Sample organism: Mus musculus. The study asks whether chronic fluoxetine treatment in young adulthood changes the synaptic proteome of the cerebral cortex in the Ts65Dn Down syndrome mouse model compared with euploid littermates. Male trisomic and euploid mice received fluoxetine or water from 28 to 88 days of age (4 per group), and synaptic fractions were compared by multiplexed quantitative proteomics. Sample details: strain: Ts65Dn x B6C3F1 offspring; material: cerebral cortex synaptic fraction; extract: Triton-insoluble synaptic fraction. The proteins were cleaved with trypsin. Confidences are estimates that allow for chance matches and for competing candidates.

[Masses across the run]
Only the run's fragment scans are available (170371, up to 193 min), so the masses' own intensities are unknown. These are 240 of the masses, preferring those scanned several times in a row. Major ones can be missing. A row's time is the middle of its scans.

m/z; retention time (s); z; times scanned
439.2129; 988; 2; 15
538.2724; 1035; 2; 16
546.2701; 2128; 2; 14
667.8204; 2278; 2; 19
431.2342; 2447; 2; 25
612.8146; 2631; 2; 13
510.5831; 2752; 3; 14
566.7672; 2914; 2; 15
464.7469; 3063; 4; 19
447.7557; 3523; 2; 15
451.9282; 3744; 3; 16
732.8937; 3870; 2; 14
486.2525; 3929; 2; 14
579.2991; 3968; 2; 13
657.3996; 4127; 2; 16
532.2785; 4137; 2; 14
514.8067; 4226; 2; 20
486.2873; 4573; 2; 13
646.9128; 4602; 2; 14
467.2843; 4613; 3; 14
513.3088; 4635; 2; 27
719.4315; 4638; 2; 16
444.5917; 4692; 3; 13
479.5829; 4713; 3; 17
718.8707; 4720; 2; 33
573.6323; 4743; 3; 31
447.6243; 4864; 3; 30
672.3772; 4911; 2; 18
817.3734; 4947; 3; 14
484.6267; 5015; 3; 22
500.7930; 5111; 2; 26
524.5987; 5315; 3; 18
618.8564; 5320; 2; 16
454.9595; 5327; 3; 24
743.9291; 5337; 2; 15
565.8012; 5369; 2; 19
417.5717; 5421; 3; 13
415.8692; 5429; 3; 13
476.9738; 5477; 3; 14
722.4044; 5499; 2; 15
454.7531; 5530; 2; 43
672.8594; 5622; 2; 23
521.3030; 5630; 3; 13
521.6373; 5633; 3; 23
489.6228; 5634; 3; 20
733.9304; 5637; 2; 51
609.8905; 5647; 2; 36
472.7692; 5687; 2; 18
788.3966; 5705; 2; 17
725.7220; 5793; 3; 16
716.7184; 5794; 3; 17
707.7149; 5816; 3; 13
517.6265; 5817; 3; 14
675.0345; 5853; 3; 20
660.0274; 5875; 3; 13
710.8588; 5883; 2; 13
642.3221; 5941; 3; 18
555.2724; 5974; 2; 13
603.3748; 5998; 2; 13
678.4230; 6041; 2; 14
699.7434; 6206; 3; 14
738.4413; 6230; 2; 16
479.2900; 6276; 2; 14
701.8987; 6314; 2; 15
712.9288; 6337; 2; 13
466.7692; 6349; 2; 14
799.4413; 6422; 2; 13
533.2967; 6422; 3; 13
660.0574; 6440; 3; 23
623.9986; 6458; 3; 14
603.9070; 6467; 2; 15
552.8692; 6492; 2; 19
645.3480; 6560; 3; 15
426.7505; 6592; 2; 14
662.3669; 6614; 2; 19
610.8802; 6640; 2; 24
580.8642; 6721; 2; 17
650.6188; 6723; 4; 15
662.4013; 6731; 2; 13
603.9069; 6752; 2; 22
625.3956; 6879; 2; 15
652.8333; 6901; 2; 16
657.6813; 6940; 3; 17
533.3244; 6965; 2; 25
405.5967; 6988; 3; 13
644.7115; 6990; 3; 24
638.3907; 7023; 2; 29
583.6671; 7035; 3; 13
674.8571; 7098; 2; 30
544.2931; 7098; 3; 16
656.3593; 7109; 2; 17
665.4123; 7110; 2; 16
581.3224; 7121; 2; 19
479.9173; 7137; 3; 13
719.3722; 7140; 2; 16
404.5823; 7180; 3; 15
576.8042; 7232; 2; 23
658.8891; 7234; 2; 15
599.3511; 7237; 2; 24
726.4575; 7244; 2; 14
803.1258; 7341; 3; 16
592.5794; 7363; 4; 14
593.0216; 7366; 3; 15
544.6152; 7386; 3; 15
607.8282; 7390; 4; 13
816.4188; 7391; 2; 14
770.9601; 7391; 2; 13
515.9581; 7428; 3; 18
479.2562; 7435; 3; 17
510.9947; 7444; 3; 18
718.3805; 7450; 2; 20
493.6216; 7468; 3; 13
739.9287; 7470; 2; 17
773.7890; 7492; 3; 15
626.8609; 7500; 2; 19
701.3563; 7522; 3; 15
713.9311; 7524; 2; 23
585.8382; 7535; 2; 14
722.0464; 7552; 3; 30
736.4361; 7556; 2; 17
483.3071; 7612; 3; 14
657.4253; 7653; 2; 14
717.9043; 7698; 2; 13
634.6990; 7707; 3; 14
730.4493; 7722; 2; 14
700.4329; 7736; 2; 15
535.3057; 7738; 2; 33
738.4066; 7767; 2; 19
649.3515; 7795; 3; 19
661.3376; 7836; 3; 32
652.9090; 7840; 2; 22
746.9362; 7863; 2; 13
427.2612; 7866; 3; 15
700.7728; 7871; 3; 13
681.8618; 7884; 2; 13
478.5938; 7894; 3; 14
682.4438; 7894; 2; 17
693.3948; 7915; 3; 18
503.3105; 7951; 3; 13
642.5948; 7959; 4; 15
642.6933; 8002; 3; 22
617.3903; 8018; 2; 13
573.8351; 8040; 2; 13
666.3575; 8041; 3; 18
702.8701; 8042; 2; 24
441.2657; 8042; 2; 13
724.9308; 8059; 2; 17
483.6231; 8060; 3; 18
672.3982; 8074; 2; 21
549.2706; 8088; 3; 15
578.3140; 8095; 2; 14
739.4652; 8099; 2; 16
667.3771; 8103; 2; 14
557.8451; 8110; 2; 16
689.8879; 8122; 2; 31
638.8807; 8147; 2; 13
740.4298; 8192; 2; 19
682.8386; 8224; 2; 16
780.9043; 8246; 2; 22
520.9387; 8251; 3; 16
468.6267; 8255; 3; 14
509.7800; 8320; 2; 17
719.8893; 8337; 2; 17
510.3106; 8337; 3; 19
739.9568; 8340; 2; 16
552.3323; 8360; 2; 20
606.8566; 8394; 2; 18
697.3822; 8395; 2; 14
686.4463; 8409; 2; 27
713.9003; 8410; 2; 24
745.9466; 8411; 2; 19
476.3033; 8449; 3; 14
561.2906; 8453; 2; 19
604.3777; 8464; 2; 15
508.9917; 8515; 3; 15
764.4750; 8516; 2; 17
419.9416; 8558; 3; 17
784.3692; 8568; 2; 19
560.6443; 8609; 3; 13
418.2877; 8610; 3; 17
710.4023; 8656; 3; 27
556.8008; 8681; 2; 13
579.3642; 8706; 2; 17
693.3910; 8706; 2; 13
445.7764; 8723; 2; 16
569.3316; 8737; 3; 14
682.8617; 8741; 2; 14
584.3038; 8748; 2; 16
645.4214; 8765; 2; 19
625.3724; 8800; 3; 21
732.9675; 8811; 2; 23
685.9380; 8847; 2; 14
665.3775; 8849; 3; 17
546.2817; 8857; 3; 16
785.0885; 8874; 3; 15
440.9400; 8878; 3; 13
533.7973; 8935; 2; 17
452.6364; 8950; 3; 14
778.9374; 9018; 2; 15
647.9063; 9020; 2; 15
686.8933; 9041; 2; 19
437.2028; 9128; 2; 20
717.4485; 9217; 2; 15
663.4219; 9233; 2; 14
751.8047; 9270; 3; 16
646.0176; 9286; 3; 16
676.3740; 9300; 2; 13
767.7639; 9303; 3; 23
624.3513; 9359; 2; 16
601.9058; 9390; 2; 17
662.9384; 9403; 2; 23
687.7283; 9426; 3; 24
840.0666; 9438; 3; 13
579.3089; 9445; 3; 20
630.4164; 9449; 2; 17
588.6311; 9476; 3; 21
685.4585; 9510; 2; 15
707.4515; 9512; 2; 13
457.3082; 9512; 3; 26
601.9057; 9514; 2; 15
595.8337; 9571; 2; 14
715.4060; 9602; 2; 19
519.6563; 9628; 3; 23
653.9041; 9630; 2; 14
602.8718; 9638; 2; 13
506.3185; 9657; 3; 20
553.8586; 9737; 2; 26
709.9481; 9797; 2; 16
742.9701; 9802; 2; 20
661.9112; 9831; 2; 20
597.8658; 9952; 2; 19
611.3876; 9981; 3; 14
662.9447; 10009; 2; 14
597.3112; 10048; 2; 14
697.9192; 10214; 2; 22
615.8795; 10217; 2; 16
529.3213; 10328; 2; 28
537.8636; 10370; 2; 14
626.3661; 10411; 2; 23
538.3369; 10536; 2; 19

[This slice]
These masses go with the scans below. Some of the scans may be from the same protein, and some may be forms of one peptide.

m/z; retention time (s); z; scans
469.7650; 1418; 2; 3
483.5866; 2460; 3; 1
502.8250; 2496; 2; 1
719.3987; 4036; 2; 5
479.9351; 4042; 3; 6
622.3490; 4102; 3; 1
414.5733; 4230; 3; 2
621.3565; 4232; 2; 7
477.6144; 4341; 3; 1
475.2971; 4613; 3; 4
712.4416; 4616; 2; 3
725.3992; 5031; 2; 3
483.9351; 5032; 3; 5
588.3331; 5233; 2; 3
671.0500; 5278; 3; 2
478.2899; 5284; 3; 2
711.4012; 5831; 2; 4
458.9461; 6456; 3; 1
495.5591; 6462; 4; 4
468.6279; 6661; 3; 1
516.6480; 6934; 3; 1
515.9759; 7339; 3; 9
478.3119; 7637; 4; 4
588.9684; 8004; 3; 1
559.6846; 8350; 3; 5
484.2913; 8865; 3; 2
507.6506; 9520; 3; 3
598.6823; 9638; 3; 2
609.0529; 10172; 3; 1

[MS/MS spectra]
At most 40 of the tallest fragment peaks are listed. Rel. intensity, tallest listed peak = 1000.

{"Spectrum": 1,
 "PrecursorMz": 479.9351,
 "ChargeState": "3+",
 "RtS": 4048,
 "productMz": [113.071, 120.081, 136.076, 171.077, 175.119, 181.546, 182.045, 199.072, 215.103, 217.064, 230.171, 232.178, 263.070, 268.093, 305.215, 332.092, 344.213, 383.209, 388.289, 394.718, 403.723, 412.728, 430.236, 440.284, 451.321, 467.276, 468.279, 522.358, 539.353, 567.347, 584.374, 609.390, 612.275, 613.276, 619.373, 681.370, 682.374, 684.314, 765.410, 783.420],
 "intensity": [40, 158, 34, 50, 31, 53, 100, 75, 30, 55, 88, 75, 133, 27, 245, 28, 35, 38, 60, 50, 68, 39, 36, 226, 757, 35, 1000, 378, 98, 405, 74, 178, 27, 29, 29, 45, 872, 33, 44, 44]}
Assignments: y1 +K[TMTpro] at 451.321, y2 +A at 522.358, y3 +S at 609.390, b1 +[TMTpro]-Y at 468.279, b2 +V at 567.347, b3 +D at 682.374, b4-CH4SO at 765.410, a1 at 440.284, a2 at 539.353, int VD at 215.103, int DM[Oxidation] at 263.070, imm. Y at 136.076, intact tag at 305.215
Rank 1: [TMTpro]-YVDM[Oxidation]SAK[TMTpro]
Confidence: 99%
Other candidates: -
From: ATP synthase peripheral stalk subunit OSCP, mitochondrial (Atp5po, Q9DB20)

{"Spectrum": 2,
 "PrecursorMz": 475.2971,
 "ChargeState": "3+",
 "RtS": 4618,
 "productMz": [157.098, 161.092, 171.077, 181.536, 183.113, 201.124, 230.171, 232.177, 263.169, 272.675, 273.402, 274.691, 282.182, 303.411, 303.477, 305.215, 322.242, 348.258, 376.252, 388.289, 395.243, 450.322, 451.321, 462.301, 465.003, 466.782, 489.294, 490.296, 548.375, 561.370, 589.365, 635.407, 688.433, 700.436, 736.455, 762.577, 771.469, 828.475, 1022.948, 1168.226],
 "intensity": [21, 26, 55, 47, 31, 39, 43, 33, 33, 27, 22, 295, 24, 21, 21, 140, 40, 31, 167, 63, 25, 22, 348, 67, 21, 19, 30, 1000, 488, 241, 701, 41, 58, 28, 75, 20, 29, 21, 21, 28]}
Assignments: y1 +K[TMTpro] at 451.321, y2 +P at 548.375, y2(2+) at 274.691, y3 +S at 635.407, y4 +T at 736.455, b1 +[TMTpro]-A at 376.252, b2 +N at 490.296, b3 +V at 589.365, b4 +V at 688.433, b5-H2O at 771.469, a1 at 348.258, a2 at 462.301, a3 at 561.370, int VT-H2O at 183.113, int VT at 201.124, intact tag at 305.215
Rank 1: [TMTpro]-ANVVTSPK[TMTpro]
Confidence: 99%
Other candidates: -
From: Isoform 4 of Calcium/calmodulin-dependent protein kinase type II subunit delta (Camk2d, Q6PHZ2-5) (or a close relative)

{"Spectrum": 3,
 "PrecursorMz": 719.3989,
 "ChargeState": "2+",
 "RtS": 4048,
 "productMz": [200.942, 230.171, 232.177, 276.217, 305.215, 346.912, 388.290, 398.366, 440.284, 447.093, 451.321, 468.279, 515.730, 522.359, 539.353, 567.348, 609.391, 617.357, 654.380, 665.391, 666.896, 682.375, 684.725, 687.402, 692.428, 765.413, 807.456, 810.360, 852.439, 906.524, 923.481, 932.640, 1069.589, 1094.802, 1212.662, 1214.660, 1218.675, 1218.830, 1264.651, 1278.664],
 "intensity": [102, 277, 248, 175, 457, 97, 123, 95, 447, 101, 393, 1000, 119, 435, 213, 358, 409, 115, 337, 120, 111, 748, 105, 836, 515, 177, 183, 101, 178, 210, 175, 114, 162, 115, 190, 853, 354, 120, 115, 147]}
Same neutral mass as scan 1, at another charge and at about the same time. Recurring here: that scan's b1, b2, b3, y1, y2 and y3.
Assignments: y1 +K[TMTpro] at 451.321, y2 +A at 522.359, y3 +S at 609.391, b1 +[TMTpro]-Y at 468.279, b2 +V at 567.348, b3 +D at 682.375, y4-CH4SO at 692.428, y5-CH4SO at 807.456, y6-CH4SO at 906.524, b4-CH4SO at 765.413, b5-CH4SO at 852.439, b6-CH4SO at 923.481, a1 at 440.284, a2 at 539.353, a3 at 654.380, p-CH4SO(2+) at 687.402, intact tag at 305.215
Rank 1: [TMTpro]-YVDM[Oxidation]SAK[TMTpro]
Confidence: 99%
Other candidates: -
From: ATP synthase peripheral stalk subunit OSCP, mitochondrial (Atp5po, Q9DB20)

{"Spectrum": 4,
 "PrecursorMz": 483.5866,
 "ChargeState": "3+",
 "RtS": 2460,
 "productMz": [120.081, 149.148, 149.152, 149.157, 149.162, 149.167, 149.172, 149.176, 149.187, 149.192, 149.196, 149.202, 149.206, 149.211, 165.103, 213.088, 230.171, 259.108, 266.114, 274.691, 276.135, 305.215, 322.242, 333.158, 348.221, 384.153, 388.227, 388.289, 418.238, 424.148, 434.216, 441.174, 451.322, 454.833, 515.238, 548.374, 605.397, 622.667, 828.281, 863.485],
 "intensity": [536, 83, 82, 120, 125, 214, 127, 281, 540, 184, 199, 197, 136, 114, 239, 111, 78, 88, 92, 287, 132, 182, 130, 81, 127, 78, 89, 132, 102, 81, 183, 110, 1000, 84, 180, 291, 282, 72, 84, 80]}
Assignments: y1 +K[TMTpro] at 451.322, y2 +P at 548.374, y2(2+) at 274.691, y3 +G at 605.397, b2 +FQ at 276.135, b3 +G at 333.158, b2-NH3 at 259.108, int GPDN at 384.153, imm. F at 120.081, intact tag at 305.215
Rank 1: FQGPDNGQGPK[TMTpro]
Confidence: 99%
Other candidates: -
From: Thioredoxin-like protein 1 (Txnl1, Q8CDN6)

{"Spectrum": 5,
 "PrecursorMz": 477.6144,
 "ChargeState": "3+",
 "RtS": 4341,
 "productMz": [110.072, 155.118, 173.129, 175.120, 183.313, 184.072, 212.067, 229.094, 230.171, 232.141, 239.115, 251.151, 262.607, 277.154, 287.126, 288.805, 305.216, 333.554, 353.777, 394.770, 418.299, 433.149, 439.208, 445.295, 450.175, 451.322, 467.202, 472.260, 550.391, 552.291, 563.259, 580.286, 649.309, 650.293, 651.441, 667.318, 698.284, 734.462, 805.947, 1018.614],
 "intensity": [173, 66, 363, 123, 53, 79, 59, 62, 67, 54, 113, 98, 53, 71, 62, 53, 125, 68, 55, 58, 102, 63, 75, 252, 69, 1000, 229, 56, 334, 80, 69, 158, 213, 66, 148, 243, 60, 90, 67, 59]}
Assignments: y1 +K[TMTpro] at 451.322, y2 +V at 550.391, y3 +T at 651.441, b2 +NN at 229.094, b4 +TH at 467.202, b5 +L at 580.286, b6 +S at 667.318, b2-NH3 at 212.067, b4-NH3 at 450.175, b5-NH3 at 563.259, b6-H2O at 649.309, b6-NH3 at 650.293, a4 at 439.208, a5 at 552.291, int TH at 239.115, int HL at 251.151, imm. H at 110.072, intact tag at 305.216
Rank 1: NNTHLSITVK[TMTpro]
Confidence: 99%
Other candidates: -
From: Rap guanine nucleotide exchange factor 2 (Rapgef2, Q8CHG7)

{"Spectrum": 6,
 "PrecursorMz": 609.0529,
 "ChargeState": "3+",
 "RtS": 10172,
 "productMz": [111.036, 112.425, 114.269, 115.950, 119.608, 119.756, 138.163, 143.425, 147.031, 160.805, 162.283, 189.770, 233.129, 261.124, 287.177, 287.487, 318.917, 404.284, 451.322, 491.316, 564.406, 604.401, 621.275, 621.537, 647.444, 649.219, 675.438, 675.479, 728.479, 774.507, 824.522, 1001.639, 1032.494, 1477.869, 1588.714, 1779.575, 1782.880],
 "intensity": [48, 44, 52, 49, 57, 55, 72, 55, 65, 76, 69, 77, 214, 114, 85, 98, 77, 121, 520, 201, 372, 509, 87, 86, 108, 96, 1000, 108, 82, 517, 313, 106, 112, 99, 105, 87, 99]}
Assignments: y1 +K[TMTpro] at 451.322, y2 +I at 564.406, y4 +PY at 824.522, b1 +[TMTpro]-V at 404.284, b2 +S at 491.316, b3 +L at 604.401, b4 +A at 675.438, b5 +V at 774.507, b7 +LN at 1001.639, a4 at 647.444, int PY-CO at 233.129, int PY at 261.124
Rank 1: [TMTpro]-VSLAVLNPYIK[TMTpro]
Confidence: 99%
Other candidates: -
From: ATP synthase peripheral stalk subunit OSCP, mitochondrial (Atp5po, Q9DB20)

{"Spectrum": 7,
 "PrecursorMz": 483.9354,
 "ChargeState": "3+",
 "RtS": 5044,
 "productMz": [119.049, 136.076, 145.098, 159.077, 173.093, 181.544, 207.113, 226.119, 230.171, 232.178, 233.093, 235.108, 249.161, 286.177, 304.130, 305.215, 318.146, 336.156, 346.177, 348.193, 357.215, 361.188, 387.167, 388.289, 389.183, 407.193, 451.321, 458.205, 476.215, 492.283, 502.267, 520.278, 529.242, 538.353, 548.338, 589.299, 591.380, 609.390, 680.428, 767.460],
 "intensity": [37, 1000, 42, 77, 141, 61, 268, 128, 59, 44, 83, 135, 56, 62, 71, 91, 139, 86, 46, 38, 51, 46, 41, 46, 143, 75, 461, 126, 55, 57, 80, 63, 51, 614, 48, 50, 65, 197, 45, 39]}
Assignments: y1 +K[TMTpro] at 451.321, y2 +S at 538.353, y3 +A at 609.390, y4 +A at 680.428, y5 +S at 767.460, b2 +YA at 235.108, b3 +T at 336.156, b4 +A at 407.193, b5 +L at 520.278, y3-H2O at 591.380, b3-H2O at 318.146, b4-H2O at 389.183, b5-H2O at 502.267, a2 at 207.113, a5 at 492.283, int AT-CO at 145.098, int SA at 159.077, int AT at 173.093, int TAL at 286.177, int ALY at 348.193, int ATAL at 357.215, imm. Y at 136.076, intact tag at 305.215
Rank 1: YATALYSAASK[TMTpro]
Confidence: 99%
Other candidates: -
From: ATP synthase peripheral stalk subunit OSCP, mitochondrial (Atp5po, Q9DB20)

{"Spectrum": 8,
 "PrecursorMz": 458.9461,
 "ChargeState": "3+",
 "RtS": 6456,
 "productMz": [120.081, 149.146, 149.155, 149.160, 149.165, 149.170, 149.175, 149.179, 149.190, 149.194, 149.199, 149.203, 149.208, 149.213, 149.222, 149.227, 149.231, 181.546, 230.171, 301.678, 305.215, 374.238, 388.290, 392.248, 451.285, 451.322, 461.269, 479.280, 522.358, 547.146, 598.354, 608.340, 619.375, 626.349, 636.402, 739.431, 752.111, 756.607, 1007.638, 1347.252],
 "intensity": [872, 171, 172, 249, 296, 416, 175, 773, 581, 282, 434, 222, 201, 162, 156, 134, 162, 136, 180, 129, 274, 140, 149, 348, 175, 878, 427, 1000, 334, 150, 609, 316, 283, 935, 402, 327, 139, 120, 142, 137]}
Assignments: y1 +K[TMTpro] at 451.322, y2 +A at 522.358, y3 +N at 636.402, b1 +[TMTpro]-S at 392.248, b2 +S at 479.280, b3 +F at 626.349, b4 +L at 739.431, y3-NH3 at 619.375, b2-H2O at 461.269, b3-H2O at 608.340, a2 at 451.285, a3 at 598.354, imm. F at 120.081, intact tag at 305.215
Rank 1: [TMTpro]-SSFLNAK[TMTpro]
Confidence: 99%
Other candidates: -
From: Rap guanine nucleotide exchange factor 2 (Rapgef2, Q8CHG7)

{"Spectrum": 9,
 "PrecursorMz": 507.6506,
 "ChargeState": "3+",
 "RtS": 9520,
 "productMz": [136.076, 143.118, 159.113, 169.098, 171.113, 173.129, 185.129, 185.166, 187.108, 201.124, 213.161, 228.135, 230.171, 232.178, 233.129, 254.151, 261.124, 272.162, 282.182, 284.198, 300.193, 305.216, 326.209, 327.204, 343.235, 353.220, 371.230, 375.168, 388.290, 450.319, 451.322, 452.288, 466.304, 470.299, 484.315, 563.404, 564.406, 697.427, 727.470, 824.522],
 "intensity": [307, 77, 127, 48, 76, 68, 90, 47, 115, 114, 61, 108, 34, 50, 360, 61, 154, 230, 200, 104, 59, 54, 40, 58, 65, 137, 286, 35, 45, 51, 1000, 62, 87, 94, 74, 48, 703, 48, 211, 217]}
Compared with scan 6, this peptide measures about 304.21 Da lighter. Shared peaks include that scan's y1, y2 and y4. Shifted by that mass: scan 6's b2 to 187.108, b3 to 300.193, b4 to 371.230, b5 to 470.299, b7 to 697.427.
Assignments: y1 +K[TMTpro] at 451.322, y2 +I at 564.406, y3 +Y at 727.470, y4 +P at 824.522, b2 +VS at 187.108, b3 +L at 300.193, b4 +A at 371.230, b5 +V at 470.299, b7 +LN at 697.427, b2-H2O at 169.098, b3-H2O at 282.182, b4-H2O at 353.220, b5-H2O at 452.288, a2 at 159.113, a4 at 343.235, int AV-CO at 143.118, int AV at 171.113, int SL-CO at 173.129, int LA at 185.129, int VL-CO at 185.166, int SL at 201.124, int VL at 213.161, int LN at 228.135, int PY-CO at 233.129, int SLA-H2O at 254.151, int PY at 261.124, int SLA at 272.162, int LAV at 284.198, int VLN at 327.204, int NPY at 375.168, imm. Y at 136.076, intact tag at 305.216
Rank 1: VSLAVLNPYIK[TMTpro]
Confidence: 99%
Other candidates: -
From: ATP synthase peripheral stalk subunit OSCP, mitochondrial (Atp5po, Q9DB20)

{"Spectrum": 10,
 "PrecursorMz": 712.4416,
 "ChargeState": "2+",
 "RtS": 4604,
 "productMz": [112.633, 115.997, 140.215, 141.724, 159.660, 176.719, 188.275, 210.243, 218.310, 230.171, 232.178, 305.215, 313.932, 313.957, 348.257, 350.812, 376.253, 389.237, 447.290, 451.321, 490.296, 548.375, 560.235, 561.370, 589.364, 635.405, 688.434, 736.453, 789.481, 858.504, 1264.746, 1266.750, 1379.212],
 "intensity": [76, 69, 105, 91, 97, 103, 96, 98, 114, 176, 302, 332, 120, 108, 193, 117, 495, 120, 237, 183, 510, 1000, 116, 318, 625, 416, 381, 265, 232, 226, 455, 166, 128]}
The same neutral mass as scan 2, at another charge and at about the same time. The peaks in common include scan 2's b1, b2, b3, b4, y1, y2, y3 and y4.
Assignments: y1 +K[TMTpro] at 451.321, y2 +P at 548.375, y3 +S at 635.405, y4 +T at 736.453, b1 +[TMTpro]-A at 376.253, b2 +N at 490.296, b3 +V at 589.364, b4 +V at 688.434, b5 +T at 789.481, b6-H2O at 858.504, a1 at 348.257, a3 at 561.370, intact tag at 305.215
Rank 1: [TMTpro]-ANVVTSPK[TMTpro]
Confidence: 99%
Other candidates: -
From: Isoform 4 of Calcium/calmodulin-dependent protein kinase type II subunit delta (Camk2d, Q6PHZ2-5) (or a close relative)

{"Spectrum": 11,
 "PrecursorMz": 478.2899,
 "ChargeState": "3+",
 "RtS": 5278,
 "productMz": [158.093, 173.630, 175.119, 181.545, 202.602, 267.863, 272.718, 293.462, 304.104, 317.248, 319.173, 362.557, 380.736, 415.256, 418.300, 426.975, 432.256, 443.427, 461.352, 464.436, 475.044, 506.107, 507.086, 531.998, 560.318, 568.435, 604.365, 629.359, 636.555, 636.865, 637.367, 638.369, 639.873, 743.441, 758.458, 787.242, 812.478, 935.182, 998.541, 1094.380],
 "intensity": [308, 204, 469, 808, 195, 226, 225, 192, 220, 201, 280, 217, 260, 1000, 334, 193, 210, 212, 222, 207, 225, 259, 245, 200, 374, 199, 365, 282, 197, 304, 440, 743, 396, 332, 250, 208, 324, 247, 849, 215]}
Assignments: y1 +R at 175.119, y3 +SG at 319.173, y4 +L at 432.256, y5 +Q at 560.318, y7(2+) +RI at 415.256, b1 +[TMTpro]-L at 418.300, b3 +AD at 604.365, b4(2+) +R at 380.736, y1-NH3 at 158.093, y7-NH3 at 812.478, y9-NH3 at 998.541, b4-NH3 at 743.441
Rank 1: [TMTpro]-LADRIQLSGR
Confidence: 99%
Other candidates: -
From: Rap guanine nucleotide exchange factor 2 (Rapgef2, Q8CHG7)

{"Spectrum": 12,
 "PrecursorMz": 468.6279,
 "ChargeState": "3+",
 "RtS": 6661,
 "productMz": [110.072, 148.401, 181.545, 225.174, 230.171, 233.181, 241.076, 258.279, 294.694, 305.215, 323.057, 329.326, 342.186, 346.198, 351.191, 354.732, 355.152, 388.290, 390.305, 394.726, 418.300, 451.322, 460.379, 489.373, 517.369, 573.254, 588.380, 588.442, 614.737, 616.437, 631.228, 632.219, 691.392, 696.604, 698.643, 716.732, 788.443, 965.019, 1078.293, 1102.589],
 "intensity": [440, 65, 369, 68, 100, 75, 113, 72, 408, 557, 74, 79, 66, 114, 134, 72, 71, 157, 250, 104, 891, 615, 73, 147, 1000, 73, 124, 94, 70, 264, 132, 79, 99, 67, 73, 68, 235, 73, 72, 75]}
Assignments: y1 +K[TMTpro] at 451.322, y2 +H at 588.380, y2(2+) at 294.694, y3 +C at 691.392, y3(2+) at 346.198, y4 +P at 788.443, y4(2+) at 394.726, b1 +[TMTpro]-L at 418.300, b2 +V at 517.369, b3 +V at 616.437, a1 at 390.305, a2 at 489.373, a3 at 588.442, int CH at 241.076, imm. H at 110.072, intact tag at 305.215
Rank 1: [TMTpro]-LVVPCHK[TMTpro]
Confidence: 99%
Other candidates: -
From: Tyrosine-protein kinase Fyn (Fyn, P39688)

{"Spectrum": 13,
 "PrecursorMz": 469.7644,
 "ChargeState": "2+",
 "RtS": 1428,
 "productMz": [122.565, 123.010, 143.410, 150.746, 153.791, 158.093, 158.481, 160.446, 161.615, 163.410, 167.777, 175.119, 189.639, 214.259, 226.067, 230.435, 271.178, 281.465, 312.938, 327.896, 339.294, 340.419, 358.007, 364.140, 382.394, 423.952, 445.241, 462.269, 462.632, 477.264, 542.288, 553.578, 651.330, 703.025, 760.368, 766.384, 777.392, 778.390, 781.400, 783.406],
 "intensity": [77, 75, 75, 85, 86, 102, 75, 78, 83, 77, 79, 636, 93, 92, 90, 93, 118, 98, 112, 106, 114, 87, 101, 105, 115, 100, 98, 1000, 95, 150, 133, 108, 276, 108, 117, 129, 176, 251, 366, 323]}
Assignments: -
Rank 1: none found

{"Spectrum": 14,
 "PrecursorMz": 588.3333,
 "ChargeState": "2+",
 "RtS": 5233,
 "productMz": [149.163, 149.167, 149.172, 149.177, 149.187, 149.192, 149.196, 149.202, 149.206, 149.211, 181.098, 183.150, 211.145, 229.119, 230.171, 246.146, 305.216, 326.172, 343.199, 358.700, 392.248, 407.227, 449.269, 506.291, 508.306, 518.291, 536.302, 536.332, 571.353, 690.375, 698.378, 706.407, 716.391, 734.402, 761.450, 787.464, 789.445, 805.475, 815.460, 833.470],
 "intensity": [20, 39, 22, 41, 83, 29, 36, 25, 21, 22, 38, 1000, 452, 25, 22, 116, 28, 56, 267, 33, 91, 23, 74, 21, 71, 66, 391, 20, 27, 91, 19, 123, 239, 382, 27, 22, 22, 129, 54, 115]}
Assignments: y2 +IN at 246.146, y3 +P at 343.199, b1 +[TMTpro]-S at 392.248, b2 +G at 449.269, b3 +S at 536.302, b5 +PT at 734.402, b6 +V at 833.470, y2-NH3 at 229.119, y3-NH3 at 326.172, b3-H2O at 518.291, b5-H2O at 716.391, b6-H2O at 815.460, a3 at 508.306, a5 at 706.407, a6 at 805.475, int PI-CO at 183.150, int PI at 211.145, intact tag at 305.216
Rank 1: [TMTpro]-SGSPTVPIN
Confidence: 99%
Other candidates: -
From: Isoform 4 of Calcium/calmodulin-dependent protein kinase type II subunit delta (Camk2d, Q6PHZ2-5) (or a close relative)

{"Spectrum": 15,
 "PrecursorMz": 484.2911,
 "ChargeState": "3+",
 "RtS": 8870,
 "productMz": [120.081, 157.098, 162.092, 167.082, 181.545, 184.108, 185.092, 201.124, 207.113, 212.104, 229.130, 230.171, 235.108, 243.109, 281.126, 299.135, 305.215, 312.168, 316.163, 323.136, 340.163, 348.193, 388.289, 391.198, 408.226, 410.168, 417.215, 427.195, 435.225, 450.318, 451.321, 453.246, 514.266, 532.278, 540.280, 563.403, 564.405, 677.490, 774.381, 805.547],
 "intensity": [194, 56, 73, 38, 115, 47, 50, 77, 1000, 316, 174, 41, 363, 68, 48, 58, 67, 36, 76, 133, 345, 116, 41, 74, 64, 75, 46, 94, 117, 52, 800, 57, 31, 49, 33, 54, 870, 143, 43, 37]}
Assignments: y1 +K[TMTpro] at 451.321, y2 +L at 564.405, y3 +I at 677.490, y4 +Q at 805.547, b2 +SF at 235.108, b3 +L at 348.193, b4 +S at 435.225, b5 +P at 532.278, b7 +NQ at 774.381, b4-H2O at 417.215, b5-H2O at 514.266, a2 at 207.113, int SP-CO at 157.098, int SP-H2O at 167.082, int PN-CO at 184.108, int SP at 185.092, int LS at 201.124, int PN at 212.104, int NQ at 243.109, int SPN-H2O at 281.126, int SPN at 299.135, int PNQ at 340.163, int SPNQ at 427.195, int PNQI at 453.246, imm. F at 120.081, intact tag at 305.215
Rank 1: SFLSPNQILK[TMTpro]
Confidence: 99%
Other candidates: -
From: ATP synthase peripheral stalk subunit OSCP, mitochondrial (Atp5po, Q9DB20)

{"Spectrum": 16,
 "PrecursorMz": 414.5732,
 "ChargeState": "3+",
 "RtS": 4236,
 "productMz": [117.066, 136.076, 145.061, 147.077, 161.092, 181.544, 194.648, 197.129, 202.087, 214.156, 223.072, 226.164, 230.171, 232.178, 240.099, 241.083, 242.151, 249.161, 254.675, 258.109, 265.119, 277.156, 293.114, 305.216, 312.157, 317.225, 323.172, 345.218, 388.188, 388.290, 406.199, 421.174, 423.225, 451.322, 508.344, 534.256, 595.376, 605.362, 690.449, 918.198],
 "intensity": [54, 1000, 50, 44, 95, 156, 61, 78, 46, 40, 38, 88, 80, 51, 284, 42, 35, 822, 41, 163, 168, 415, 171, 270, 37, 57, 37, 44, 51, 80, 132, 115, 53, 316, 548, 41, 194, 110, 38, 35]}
Assignments: y1 +K[TMTpro] at 451.322, y1(2+) at 226.164, y2 +G at 508.344, y2(2+) at 254.675, y3 +S at 595.376, b2 +LY at 277.156, b3 +E at 406.199, b4 +Q at 534.256, y4-H2O at 690.449, b3-H2O at 388.188, a2 at 249.161, int SG-CO at 117.066, int SG at 145.061, int QL-CO at 214.156, int EQ-H2O at 240.099, int QL at 242.151, int EQ at 258.109, int YE-CO at 265.119, int YE at 293.114, int YEQ at 421.174, imm. Y at 136.076, intact tag at 305.216
Rank 1: LYEQLSGK[TMTpro]
Confidence: 99%
Other candidates: -
From: Phosphatidylethanolamine-binding protein 1 (Pebp1, P70296)

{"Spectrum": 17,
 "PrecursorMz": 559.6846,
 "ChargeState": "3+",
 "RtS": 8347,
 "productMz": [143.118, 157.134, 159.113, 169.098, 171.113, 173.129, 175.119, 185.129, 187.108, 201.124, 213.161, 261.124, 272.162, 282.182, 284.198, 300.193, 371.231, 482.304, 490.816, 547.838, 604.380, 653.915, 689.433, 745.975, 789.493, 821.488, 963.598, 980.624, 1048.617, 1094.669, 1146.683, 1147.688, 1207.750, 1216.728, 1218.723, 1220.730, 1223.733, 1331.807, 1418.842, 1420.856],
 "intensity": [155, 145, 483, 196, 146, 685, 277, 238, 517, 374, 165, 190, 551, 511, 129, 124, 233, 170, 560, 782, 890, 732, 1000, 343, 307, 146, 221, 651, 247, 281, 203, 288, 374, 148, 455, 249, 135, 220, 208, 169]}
Compared with scan 9, the neutral mass is about 156.10 Da heavier. Recurring here: that scan's b2, b3 and b4. Shifted by that mass: that scan's y4 to 980.624 (y5 here).
Assignments: y1 +R at 175.119, y5 at 980.624, y5(2+) at 490.816, y6 +N at 1094.669, y6(2+) at 547.838, y7 +L at 1207.750, y7(2+) at 604.380, y8(2+) +V at 653.915, y9(2+) +A at 689.433, y10(2+) +L at 745.975, y11(2+) +S at 789.493, b2 +VS at 187.108, b3 +L at 300.193, b4 +A at 371.231, y5-NH3 at 963.598, y5-NH3(2+) at 482.304, b2-H2O at 169.098, b3-H2O at 282.182, a2 at 159.113, int AV-CO at 143.118, int LA-CO at 157.134, int AV at 171.113, int SL-CO at 173.129, int LA at 185.129, int SL at 201.124, int VL at 213.161, int PY at 261.124, int SLA at 272.162, int LAV at 284.198
Rank 1: VSLAVLNPYIK[TMTpro]R
Confidence: 99%
Other candidates: -
From: ATP synthase peripheral stalk subunit OSCP, mitochondrial (Atp5po, Q9DB20)

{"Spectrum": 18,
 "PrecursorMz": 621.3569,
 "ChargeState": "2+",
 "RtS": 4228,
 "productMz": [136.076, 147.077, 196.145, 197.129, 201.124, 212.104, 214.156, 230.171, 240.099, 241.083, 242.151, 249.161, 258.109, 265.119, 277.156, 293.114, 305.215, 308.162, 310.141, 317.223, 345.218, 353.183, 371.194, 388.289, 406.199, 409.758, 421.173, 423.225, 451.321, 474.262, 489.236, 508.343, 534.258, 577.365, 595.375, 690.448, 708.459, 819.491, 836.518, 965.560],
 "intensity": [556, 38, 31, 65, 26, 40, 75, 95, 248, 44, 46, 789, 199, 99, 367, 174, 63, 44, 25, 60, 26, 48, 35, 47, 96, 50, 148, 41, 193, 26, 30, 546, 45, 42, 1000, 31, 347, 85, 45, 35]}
The same neutral mass as scan 16, at another charge and at about the same time. Shared peaks include that scan's b2, b3, b4, y1, y2 and y3.
Assignments: y1 +K[TMTpro] at 451.321, y2 +G at 508.343, y3 +S at 595.375, y4 +L at 708.459, y5 +Q at 836.518, y6 +E at 965.560, b2 +LY at 277.156, b3 +E at 406.199, b4 +Q at 534.258, y3-H2O at 577.365, y4-H2O at 690.448, y5-NH3 at 819.491, y5-H2O(2+) at 409.758, a2 at 249.161, int LS at 201.124, int QL-CO at 214.156, int EQ-H2O at 240.099, int QL at 242.151, int EQ at 258.109, int YE-CO at 265.119, int YE at 293.114, int EQL-H2O at 353.183, int EQL at 371.194, int YEQ at 421.173, imm. Y at 136.076, intact tag at 305.215
Rank 1: LYEQLSGK[TMTpro]
Confidence: 99%
Other candidates: -
From: Phosphatidylethanolamine-binding protein 1 (Pebp1, P70296)

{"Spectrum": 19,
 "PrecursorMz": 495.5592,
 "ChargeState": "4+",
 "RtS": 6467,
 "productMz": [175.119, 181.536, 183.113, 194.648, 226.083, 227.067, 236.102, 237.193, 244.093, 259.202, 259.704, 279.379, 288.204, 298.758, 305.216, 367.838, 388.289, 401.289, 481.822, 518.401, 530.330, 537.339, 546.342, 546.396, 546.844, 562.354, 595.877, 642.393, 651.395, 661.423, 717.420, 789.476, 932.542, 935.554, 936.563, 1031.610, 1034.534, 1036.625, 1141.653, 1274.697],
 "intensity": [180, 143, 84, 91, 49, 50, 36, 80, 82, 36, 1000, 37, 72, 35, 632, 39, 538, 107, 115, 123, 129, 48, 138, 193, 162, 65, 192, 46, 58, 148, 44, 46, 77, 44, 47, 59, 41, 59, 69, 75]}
Assignments: y1 +R at 175.119, y2 +L at 288.204, y3 +L at 401.289, y4 +E at 530.330, y5(2+) +K[TMTpro] at 481.822, y6(2+) +E at 546.342, y7(2+) +V at 595.877, y9(2+) +DQ at 717.420, b2 +K[TMTpro]L at 546.396, b3 +D at 661.423, b4 +Q at 789.476, y6-H2O(2+) at 537.339, y8-NH3(2+) at 651.395, a2 at 518.401, intact tag at 305.216, y6(2+) isotope at 546.844
Rank 1: K[TMTpro]LDQVEK[TMTpro]ELLR
Confidence: 99%
Other candidates: -
From: ATP synthase peripheral stalk subunit OSCP, mitochondrial (Atp5po, Q9DB20)

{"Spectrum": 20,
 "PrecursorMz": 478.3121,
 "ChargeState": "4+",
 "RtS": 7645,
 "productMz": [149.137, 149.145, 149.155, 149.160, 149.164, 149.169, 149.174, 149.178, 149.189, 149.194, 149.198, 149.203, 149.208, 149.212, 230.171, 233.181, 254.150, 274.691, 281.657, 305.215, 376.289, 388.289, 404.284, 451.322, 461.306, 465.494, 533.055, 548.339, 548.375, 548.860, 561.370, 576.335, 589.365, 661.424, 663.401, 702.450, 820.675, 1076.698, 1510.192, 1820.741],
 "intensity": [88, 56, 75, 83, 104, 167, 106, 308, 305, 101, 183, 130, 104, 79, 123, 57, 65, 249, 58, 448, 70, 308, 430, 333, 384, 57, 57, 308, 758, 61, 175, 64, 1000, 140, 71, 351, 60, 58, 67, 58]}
Assignments: y1 +K[TMTpro] at 451.322, y2 +P at 548.375, y2(2+) at 274.691, y3 +D at 663.401, b1 +[TMTpro]-V at 404.284, b2 +G at 461.306, b3 +Q at 589.365, b4 +L at 702.450, a1 at 376.289, a3 at 561.370, int K[TMTpro]D at 548.339, int LK[TMTpro]D at 661.424, intact tag at 305.215
Rank 1: [TMTpro]-VGQLLK[TMTpro]DPK[TMTpro]
Confidence: 99%
Other candidates: -
From: ATP synthase peripheral stalk subunit OSCP, mitochondrial (Atp5po, Q9DB20)

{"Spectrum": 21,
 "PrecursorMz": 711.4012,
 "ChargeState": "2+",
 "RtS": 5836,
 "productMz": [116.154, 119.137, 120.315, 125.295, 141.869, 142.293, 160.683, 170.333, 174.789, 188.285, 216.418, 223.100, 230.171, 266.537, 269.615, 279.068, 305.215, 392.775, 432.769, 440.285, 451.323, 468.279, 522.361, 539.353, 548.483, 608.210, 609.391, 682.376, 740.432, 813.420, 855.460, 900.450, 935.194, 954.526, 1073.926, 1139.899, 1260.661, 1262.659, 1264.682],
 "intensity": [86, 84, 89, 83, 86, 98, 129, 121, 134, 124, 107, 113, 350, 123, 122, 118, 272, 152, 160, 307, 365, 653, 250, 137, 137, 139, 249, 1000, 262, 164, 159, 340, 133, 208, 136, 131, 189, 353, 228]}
Relative to scan 3, the neutral mass is about 16.00 Da lighter. The peaks in common include scan 3's b1, b3, y1, y2 and y3.
Assignments: y1 +K[TMTpro] at 451.323, y2 +A at 522.361, y3 +S at 609.391, y4 +M at 740.432, y5 +D at 855.460, y6 +V at 954.526, b1 +[TMTpro]-Y at 468.279, b3 +VD at 682.376, b4 +M at 813.420, b5 +S at 900.450, a1 at 440.285, a2 at 539.353, intact tag at 305.215
Rank 1: [TMTpro]-YVDMSAK[TMTpro]
Confidence: 99%
Other candidates: -
From: ATP synthase peripheral stalk subunit OSCP, mitochondrial (Atp5po, Q9DB20)

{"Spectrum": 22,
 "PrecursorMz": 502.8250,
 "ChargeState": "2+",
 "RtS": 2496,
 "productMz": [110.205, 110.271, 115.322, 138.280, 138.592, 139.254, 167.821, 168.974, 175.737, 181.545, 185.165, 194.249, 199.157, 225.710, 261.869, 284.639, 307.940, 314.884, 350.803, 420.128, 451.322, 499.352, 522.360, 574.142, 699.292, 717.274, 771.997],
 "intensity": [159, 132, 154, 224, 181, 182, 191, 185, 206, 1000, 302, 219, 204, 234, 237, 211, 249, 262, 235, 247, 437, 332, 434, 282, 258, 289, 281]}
Assignments: -
Rank 1: unassigned

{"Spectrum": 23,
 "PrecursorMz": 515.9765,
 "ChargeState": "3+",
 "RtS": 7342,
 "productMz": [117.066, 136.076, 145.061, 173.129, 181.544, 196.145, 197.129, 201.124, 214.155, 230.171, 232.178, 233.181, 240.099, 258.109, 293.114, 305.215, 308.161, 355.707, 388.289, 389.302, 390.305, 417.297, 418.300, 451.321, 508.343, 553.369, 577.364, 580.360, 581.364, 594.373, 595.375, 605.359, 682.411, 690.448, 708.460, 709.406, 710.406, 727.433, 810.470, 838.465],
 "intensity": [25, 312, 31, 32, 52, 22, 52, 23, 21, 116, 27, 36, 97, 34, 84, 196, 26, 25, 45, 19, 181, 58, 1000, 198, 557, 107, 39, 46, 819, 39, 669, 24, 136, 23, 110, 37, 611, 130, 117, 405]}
Against scan 18, this peptide measures about 304.21 Da heavier. Shared peaks include scan 18's y1, y2, y3 and y4. Moved by the same mass: scan 18's b2 to 581.364, b3 to 710.406, b4 to 838.465.
Assignments: y1 +K[TMTpro] at 451.321, y2 +G at 508.343, y3 +S at 595.375, y4 +L at 708.460, b1 +[TMTpro]-L at 418.300, b2 +Y at 581.364, b3 +E at 710.406, b4 +Q at 838.465, y3-H2O at 577.364, y4-H2O at 690.448, a1 at 390.305, a2 at 553.369, a3 at 682.411, a4 at 810.470, int SG-CO at 117.066, int SG at 145.061, int LS-CO at 173.129, int LS at 201.124, int EQ-H2O at 240.099, int EQ at 258.109, int YE at 293.114, imm. Y at 136.076, intact tag at 305.215
Rank 1: [TMTpro]-LYEQLSGK[TMTpro]
Confidence: 99%
Other candidates: -
From: Phosphatidylethanolamine-binding protein 1 (Pebp1, P70296)

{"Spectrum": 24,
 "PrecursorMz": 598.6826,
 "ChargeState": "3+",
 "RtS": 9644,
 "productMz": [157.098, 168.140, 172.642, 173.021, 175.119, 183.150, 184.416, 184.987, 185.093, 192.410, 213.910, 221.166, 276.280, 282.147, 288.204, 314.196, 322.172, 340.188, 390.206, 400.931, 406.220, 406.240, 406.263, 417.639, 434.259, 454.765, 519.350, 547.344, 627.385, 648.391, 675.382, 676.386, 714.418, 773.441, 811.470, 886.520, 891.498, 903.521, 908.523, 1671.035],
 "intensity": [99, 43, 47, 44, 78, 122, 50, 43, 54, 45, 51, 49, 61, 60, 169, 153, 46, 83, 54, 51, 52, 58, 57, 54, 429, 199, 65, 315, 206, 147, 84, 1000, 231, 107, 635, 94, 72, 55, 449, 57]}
Assignments: y1 +R at 175.119, y2 +L at 288.204, y5 +PLE at 627.385, y5(2+) at 314.196, y6 +S at 714.418, y7 +P at 811.470, y7(2+) at 406.240, y8 +P at 908.523, y8(2+) at 454.765, b1 +[TMTpro]-E at 434.259, b2 +L at 547.344, b3 +E at 676.386, b4 +P at 773.441, b5 +L at 886.520, y8-NH3 at 891.498, a1 at 406.263, a2 at 519.350, a3 at 648.391, int PS-CO at 157.098, int PS at 185.093, int PPS at 282.147, int LEP at 340.188
Rank 1: [TMTpro]-ELEPLPPSPLELR
Confidence: 99%
Other candidates: -
From: Adhesion G protein-coupled receptor B1 (Adgrb1, Q3UHD1)

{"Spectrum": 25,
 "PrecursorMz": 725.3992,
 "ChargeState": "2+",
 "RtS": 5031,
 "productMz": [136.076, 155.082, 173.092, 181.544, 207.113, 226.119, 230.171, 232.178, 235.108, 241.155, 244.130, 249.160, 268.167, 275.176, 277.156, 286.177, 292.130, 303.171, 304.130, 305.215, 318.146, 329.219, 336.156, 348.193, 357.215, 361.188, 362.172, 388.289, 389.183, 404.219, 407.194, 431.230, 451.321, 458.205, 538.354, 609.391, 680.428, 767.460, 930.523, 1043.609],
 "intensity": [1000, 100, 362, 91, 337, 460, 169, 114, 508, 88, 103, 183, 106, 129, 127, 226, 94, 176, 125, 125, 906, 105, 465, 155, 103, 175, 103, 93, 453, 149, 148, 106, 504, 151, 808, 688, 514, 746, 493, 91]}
Same neutral mass as scan 7, in a different charge state and at about the same time. Recurring here: scan 7's b2, b3, b4, y1, y2, y3, y4 and y5.
Assignments: y1 +K[TMTpro] at 451.321, y2 +S at 538.354, y3 +A at 609.391, y4 +A at 680.428, y5 +S at 767.460, y6 +Y at 930.523, y7 +L at 1043.609, b2 +YA at 235.108, b3 +T at 336.156, b4 +A at 407.194, b3-H2O at 318.146, b4-H2O at 389.183, a2 at 207.113, int AT-H2O at 155.082, int AT at 173.092, int ATA-H2O at 226.119, int ATA at 244.130, int LY-CO at 249.160, int TAL-H2O at 268.167, int LY at 277.156, int TAL at 286.177, int ALY at 348.193, int ATAL at 357.215, imm. Y at 136.076, intact tag at 305.215
Rank 1: YATALYSAASK[TMTpro]
Confidence: 99%
Other candidates: -
From: ATP synthase peripheral stalk subunit OSCP, mitochondrial (Atp5po, Q9DB20)

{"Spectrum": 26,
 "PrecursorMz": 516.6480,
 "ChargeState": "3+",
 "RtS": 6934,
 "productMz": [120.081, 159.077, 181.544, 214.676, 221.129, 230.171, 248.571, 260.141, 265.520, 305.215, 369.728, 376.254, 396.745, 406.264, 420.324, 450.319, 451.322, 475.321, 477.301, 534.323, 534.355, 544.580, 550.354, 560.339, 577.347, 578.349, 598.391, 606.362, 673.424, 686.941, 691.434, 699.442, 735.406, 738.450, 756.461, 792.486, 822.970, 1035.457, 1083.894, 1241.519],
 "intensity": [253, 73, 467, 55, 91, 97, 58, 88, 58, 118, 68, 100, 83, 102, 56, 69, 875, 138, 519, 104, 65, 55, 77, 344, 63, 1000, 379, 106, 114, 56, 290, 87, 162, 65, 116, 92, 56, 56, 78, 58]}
Assignments: y1 +K[TMTpro] at 451.322, y2 +F at 598.391, y3 +T at 699.442, y4 +G at 756.461, b1 +[TMTpro]-T at 406.264, b2 +A at 477.301, b3 +T at 578.349, b4 +I at 691.434, b5 +T at 792.486, y4-H2O at 738.450, y4-H2O(2+) at 369.728, b3-H2O at 560.339, b4-H2O at 673.424, a3 at 550.354, int TG at 159.077, imm. F at 120.081, intact tag at 305.215
Rank 1: [TMTpro]-TATITGTFK[TMTpro]
Confidence: 99%
Other candidates: -
From: Adhesion G protein-coupled receptor B1 (Adgrb1, Q3UHD1)

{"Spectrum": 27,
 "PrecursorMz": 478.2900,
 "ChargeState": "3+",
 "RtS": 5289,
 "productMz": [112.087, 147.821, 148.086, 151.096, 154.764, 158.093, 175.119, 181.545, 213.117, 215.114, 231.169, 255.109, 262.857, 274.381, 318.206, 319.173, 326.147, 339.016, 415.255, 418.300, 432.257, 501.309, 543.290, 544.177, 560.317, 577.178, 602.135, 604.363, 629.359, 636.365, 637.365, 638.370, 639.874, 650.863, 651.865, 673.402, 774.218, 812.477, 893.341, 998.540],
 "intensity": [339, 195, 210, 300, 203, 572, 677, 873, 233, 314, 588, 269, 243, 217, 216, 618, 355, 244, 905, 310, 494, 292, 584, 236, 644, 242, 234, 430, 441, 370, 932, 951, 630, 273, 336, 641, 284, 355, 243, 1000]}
The same precursor as scan 11 and at about the same time. Recurring here: scan 11's b1, b3, y1, y3, y4, y5 and y7(2+).
Assignments: y1 +R at 175.119, y3 +SG at 319.173, y4 +L at 432.257, y5 +Q at 560.317, y6 +I at 673.402, y7(2+) +R at 415.255, b1 +[TMTpro]-L at 418.300, b3 +AD at 604.363, b6(2+) +RIQ at 501.309, y1-NH3 at 158.093, y2-NH3 at 215.114, y5-NH3 at 543.290, y7-NH3 at 812.477, y9-NH3 at 998.540, imm. R-NH3 at 112.087
Rank 1: [TMTpro]-LADRIQLSGR
Confidence: 99%
Other candidates: -
From: Rap guanine nucleotide exchange factor 2 (Rapgef2, Q8CHG7)

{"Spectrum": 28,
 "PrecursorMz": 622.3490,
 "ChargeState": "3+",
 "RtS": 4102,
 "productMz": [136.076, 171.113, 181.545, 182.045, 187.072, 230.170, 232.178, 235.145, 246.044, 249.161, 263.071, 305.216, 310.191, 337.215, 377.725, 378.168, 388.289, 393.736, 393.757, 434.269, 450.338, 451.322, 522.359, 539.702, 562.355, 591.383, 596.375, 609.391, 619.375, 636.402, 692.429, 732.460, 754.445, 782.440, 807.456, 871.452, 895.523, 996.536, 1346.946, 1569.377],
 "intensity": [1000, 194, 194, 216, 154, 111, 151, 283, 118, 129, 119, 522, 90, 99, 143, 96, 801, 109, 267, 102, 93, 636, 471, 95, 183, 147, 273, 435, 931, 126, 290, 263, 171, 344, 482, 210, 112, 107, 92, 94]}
Compared with scan 1, the neutral mass is about 427.24 Da heavier. The peaks in common include that scan's y1, y2 and y3. Moved by the same mass: that scan's b1 to 895.523 (b5 here).
Assignments: y1 +K[TMTpro] at 451.322, y2 +A at 522.359, y3 +S at 609.391, y5 +DM[Oxidation] at 871.452, b2 +IG at 171.113, b4 +EK[TMTpro] at 732.460, b5 +Y at 895.523, y3-H2O at 591.383, y4-CH4SO at 692.429, y5-CH4SO at 807.456, int YVD at 378.168, int GEK[TMTpro] at 619.375, int GEK[TMTpro]Y at 782.440, imm. Y at 136.076, intact tag at 305.216
Rank 1: IGEK[TMTpro]YVDM[Oxidation]SAK[TMTpro]
Confidence: 99%
Other candidates: -
From: ATP synthase peripheral stalk subunit OSCP, mitochondrial (Atp5po, Q9DB20)

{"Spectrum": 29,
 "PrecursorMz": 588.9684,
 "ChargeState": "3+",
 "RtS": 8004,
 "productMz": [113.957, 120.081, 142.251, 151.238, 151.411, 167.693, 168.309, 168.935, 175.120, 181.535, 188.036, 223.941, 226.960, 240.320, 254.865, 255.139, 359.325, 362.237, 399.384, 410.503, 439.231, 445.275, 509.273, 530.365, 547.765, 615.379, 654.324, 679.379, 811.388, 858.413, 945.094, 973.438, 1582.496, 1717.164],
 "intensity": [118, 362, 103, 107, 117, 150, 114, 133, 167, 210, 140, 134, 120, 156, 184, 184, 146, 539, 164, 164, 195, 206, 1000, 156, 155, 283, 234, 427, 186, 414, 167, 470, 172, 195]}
Assignments: y1 +R at 175.120, y3 +YT at 439.231, y5 +TN at 654.324, y7 +GF at 858.413, y8 +D at 973.438, b1 +[TMTpro]-G at 362.237, b2 +M[Oxidation] at 509.273, b4 +LG at 679.379, b2-CH4SO at 445.275, b4-CH4SO at 615.379, imm. F at 120.081
Rank 1: [TMTpro]-GM[Oxidation]LGIDGFTNYTR
Confidence: 99%
Other candidates: -
From: 1-phosphatidylinositol 4,5-bisphosphate phosphodiesterase eta-2 (Plch2, A2AP18)

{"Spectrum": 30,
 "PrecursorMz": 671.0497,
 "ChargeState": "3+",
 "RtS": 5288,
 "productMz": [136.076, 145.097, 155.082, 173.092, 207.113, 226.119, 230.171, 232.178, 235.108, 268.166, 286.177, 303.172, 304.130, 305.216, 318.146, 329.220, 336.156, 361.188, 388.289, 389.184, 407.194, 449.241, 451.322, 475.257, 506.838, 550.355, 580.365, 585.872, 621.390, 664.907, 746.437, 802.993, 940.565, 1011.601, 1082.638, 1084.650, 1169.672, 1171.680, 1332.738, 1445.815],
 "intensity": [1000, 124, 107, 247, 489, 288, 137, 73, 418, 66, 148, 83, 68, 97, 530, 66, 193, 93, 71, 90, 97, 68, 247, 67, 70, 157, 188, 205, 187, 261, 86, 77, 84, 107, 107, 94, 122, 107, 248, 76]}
Against scan 7, this peptide measures about 561.34 Da heavier. The peaks in common include that scan's b2, b3, b4 and y1.
Assignments: y1 +K[TMTpro] at 451.322, y2 +E at 580.365, y3(2+) +K[TMTpro] at 506.838, y4(2+) +S at 550.355, y5(2+) +A at 585.872, y6(2+) +A at 621.390, y7(2+) +S at 664.907, y8(2+) +Y at 746.437, b2 +YA at 235.108, b3 +T at 336.156, b4 +A at 407.194, b3-H2O at 318.146, b4-H2O at 389.184, a2 at 207.113, int AT-CO at 145.097, int AT-H2O at 155.082, int AT at 173.092, int TAL-H2O at 268.166, int TAL at 286.177, int TALY at 449.241, imm. Y at 136.076, intact tag at 305.216
Rank 1: YATALYSAASK[TMTpro]EK[TMTpro]
Confidence: 99%
Other candidates: -
From: ATP synthase peripheral stalk subunit OSCP, mitochondrial (Atp5po, Q9DB20)

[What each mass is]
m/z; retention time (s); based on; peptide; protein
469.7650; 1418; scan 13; unknown; -
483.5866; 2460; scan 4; FQGPDNGQGPK[TMTpro]; Txnl1
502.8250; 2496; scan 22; unknown; -
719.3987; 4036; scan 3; [TMTpro]-YVDM[Oxidation]SAK[TMTpro]; Atp5po
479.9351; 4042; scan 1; [TMTpro]-YVDM[Oxidation]SAK[TMTpro]; Atp5po
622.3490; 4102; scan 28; IGEK[TMTpro]YVDM[Oxidation]SAK[TMTpro]; Atp5po
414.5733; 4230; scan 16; LYEQLSGK[TMTpro]; Pebp1
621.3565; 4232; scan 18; LYEQLSGK[TMTpro]; Pebp1
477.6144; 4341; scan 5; NNTHLSITVK[TMTpro]; Rapgef2
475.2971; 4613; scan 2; [TMTpro]-ANVVTSPK[TMTpro]; Camk2d (or a close relative)
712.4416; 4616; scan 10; [TMTpro]-ANVVTSPK[TMTpro]; Camk2d (or a close relative)
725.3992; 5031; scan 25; YATALYSAASK[TMTpro]; Atp5po
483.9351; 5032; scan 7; YATALYSAASK[TMTpro]; Atp5po
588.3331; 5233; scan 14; [TMTpro]-SGSPTVPIN; Camk2d (or a close relative)
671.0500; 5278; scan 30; YATALYSAASK[TMTpro]EK[TMTpro]; Atp5po
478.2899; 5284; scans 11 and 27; [TMTpro]-LADRIQLSGR; Rapgef2
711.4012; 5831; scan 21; [TMTpro]-YVDMSAK[TMTpro]; Atp5po
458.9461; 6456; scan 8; [TMTpro]-SSFLNAK[TMTpro]; Rapgef2
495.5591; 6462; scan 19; K[TMTpro]LDQVEK[TMTpro]ELLR; Atp5po
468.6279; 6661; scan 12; [TMTpro]-LVVPCHK[TMTpro]; Fyn
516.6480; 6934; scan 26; [TMTpro]-TATITGTFK[TMTpro]; Adgrb1
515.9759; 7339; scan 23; [TMTpro]-LYEQLSGK[TMTpro]; Pebp1
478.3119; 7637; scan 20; [TMTpro]-VGQLLK[TMTpro]DPK[TMTpro]; Atp5po
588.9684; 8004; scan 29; [TMTpro]-GM[Oxidation]LGIDGFTNYTR; Plch2
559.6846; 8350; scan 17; VSLAVLNPYIK[TMTpro]R; Atp5po
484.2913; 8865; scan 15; SFLSPNQILK[TMTpro]; Atp5po
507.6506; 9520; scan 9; VSLAVLNPYIK[TMTpro]; Atp5po
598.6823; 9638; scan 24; [TMTpro]-ELEPLPPSPLELR; Adgrb1
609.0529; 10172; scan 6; [TMTpro]-VSLAVLNPYIK[TMTpro]; Atp5po

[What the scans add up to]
- Scans 1, 3, 6, 7, 9, 15, 17, 19, 20, 21, 25, 28 and 30: 9 peptides of ATP synthase peripheral stalk subunit OSCP, mitochondrial (Atp5po, Q9DB20). These scans cover residues 41-85, 163-172 and 189-199 of its 213 residues.
- Scans 2, 10 and 14: 2 peptides of Isoform 4 of Calcium/calmodulin-dependent protein kinase type II subunit delta (Camk2d, Q6PHZ2-5). These scans cover residues 333-340 and 504-512 of its 512 residues. Each could also come from a close relative.
- Scans 5, 8, 11 and 27: 3 peptides of Rap guanine nucleotide exchange factor 2 (Rapgef2, Q8CHG7). These scans cover residues 455-464, 675-684 and 959-965 of its 1496 residues.
- Scans 24 and 26: 2 peptides of Adhesion G protein-coupled receptor B1 (Adgrb1, Q3UHD1). These scans cover residues 1246-1254 and 1545-1557 of its 1582 residues.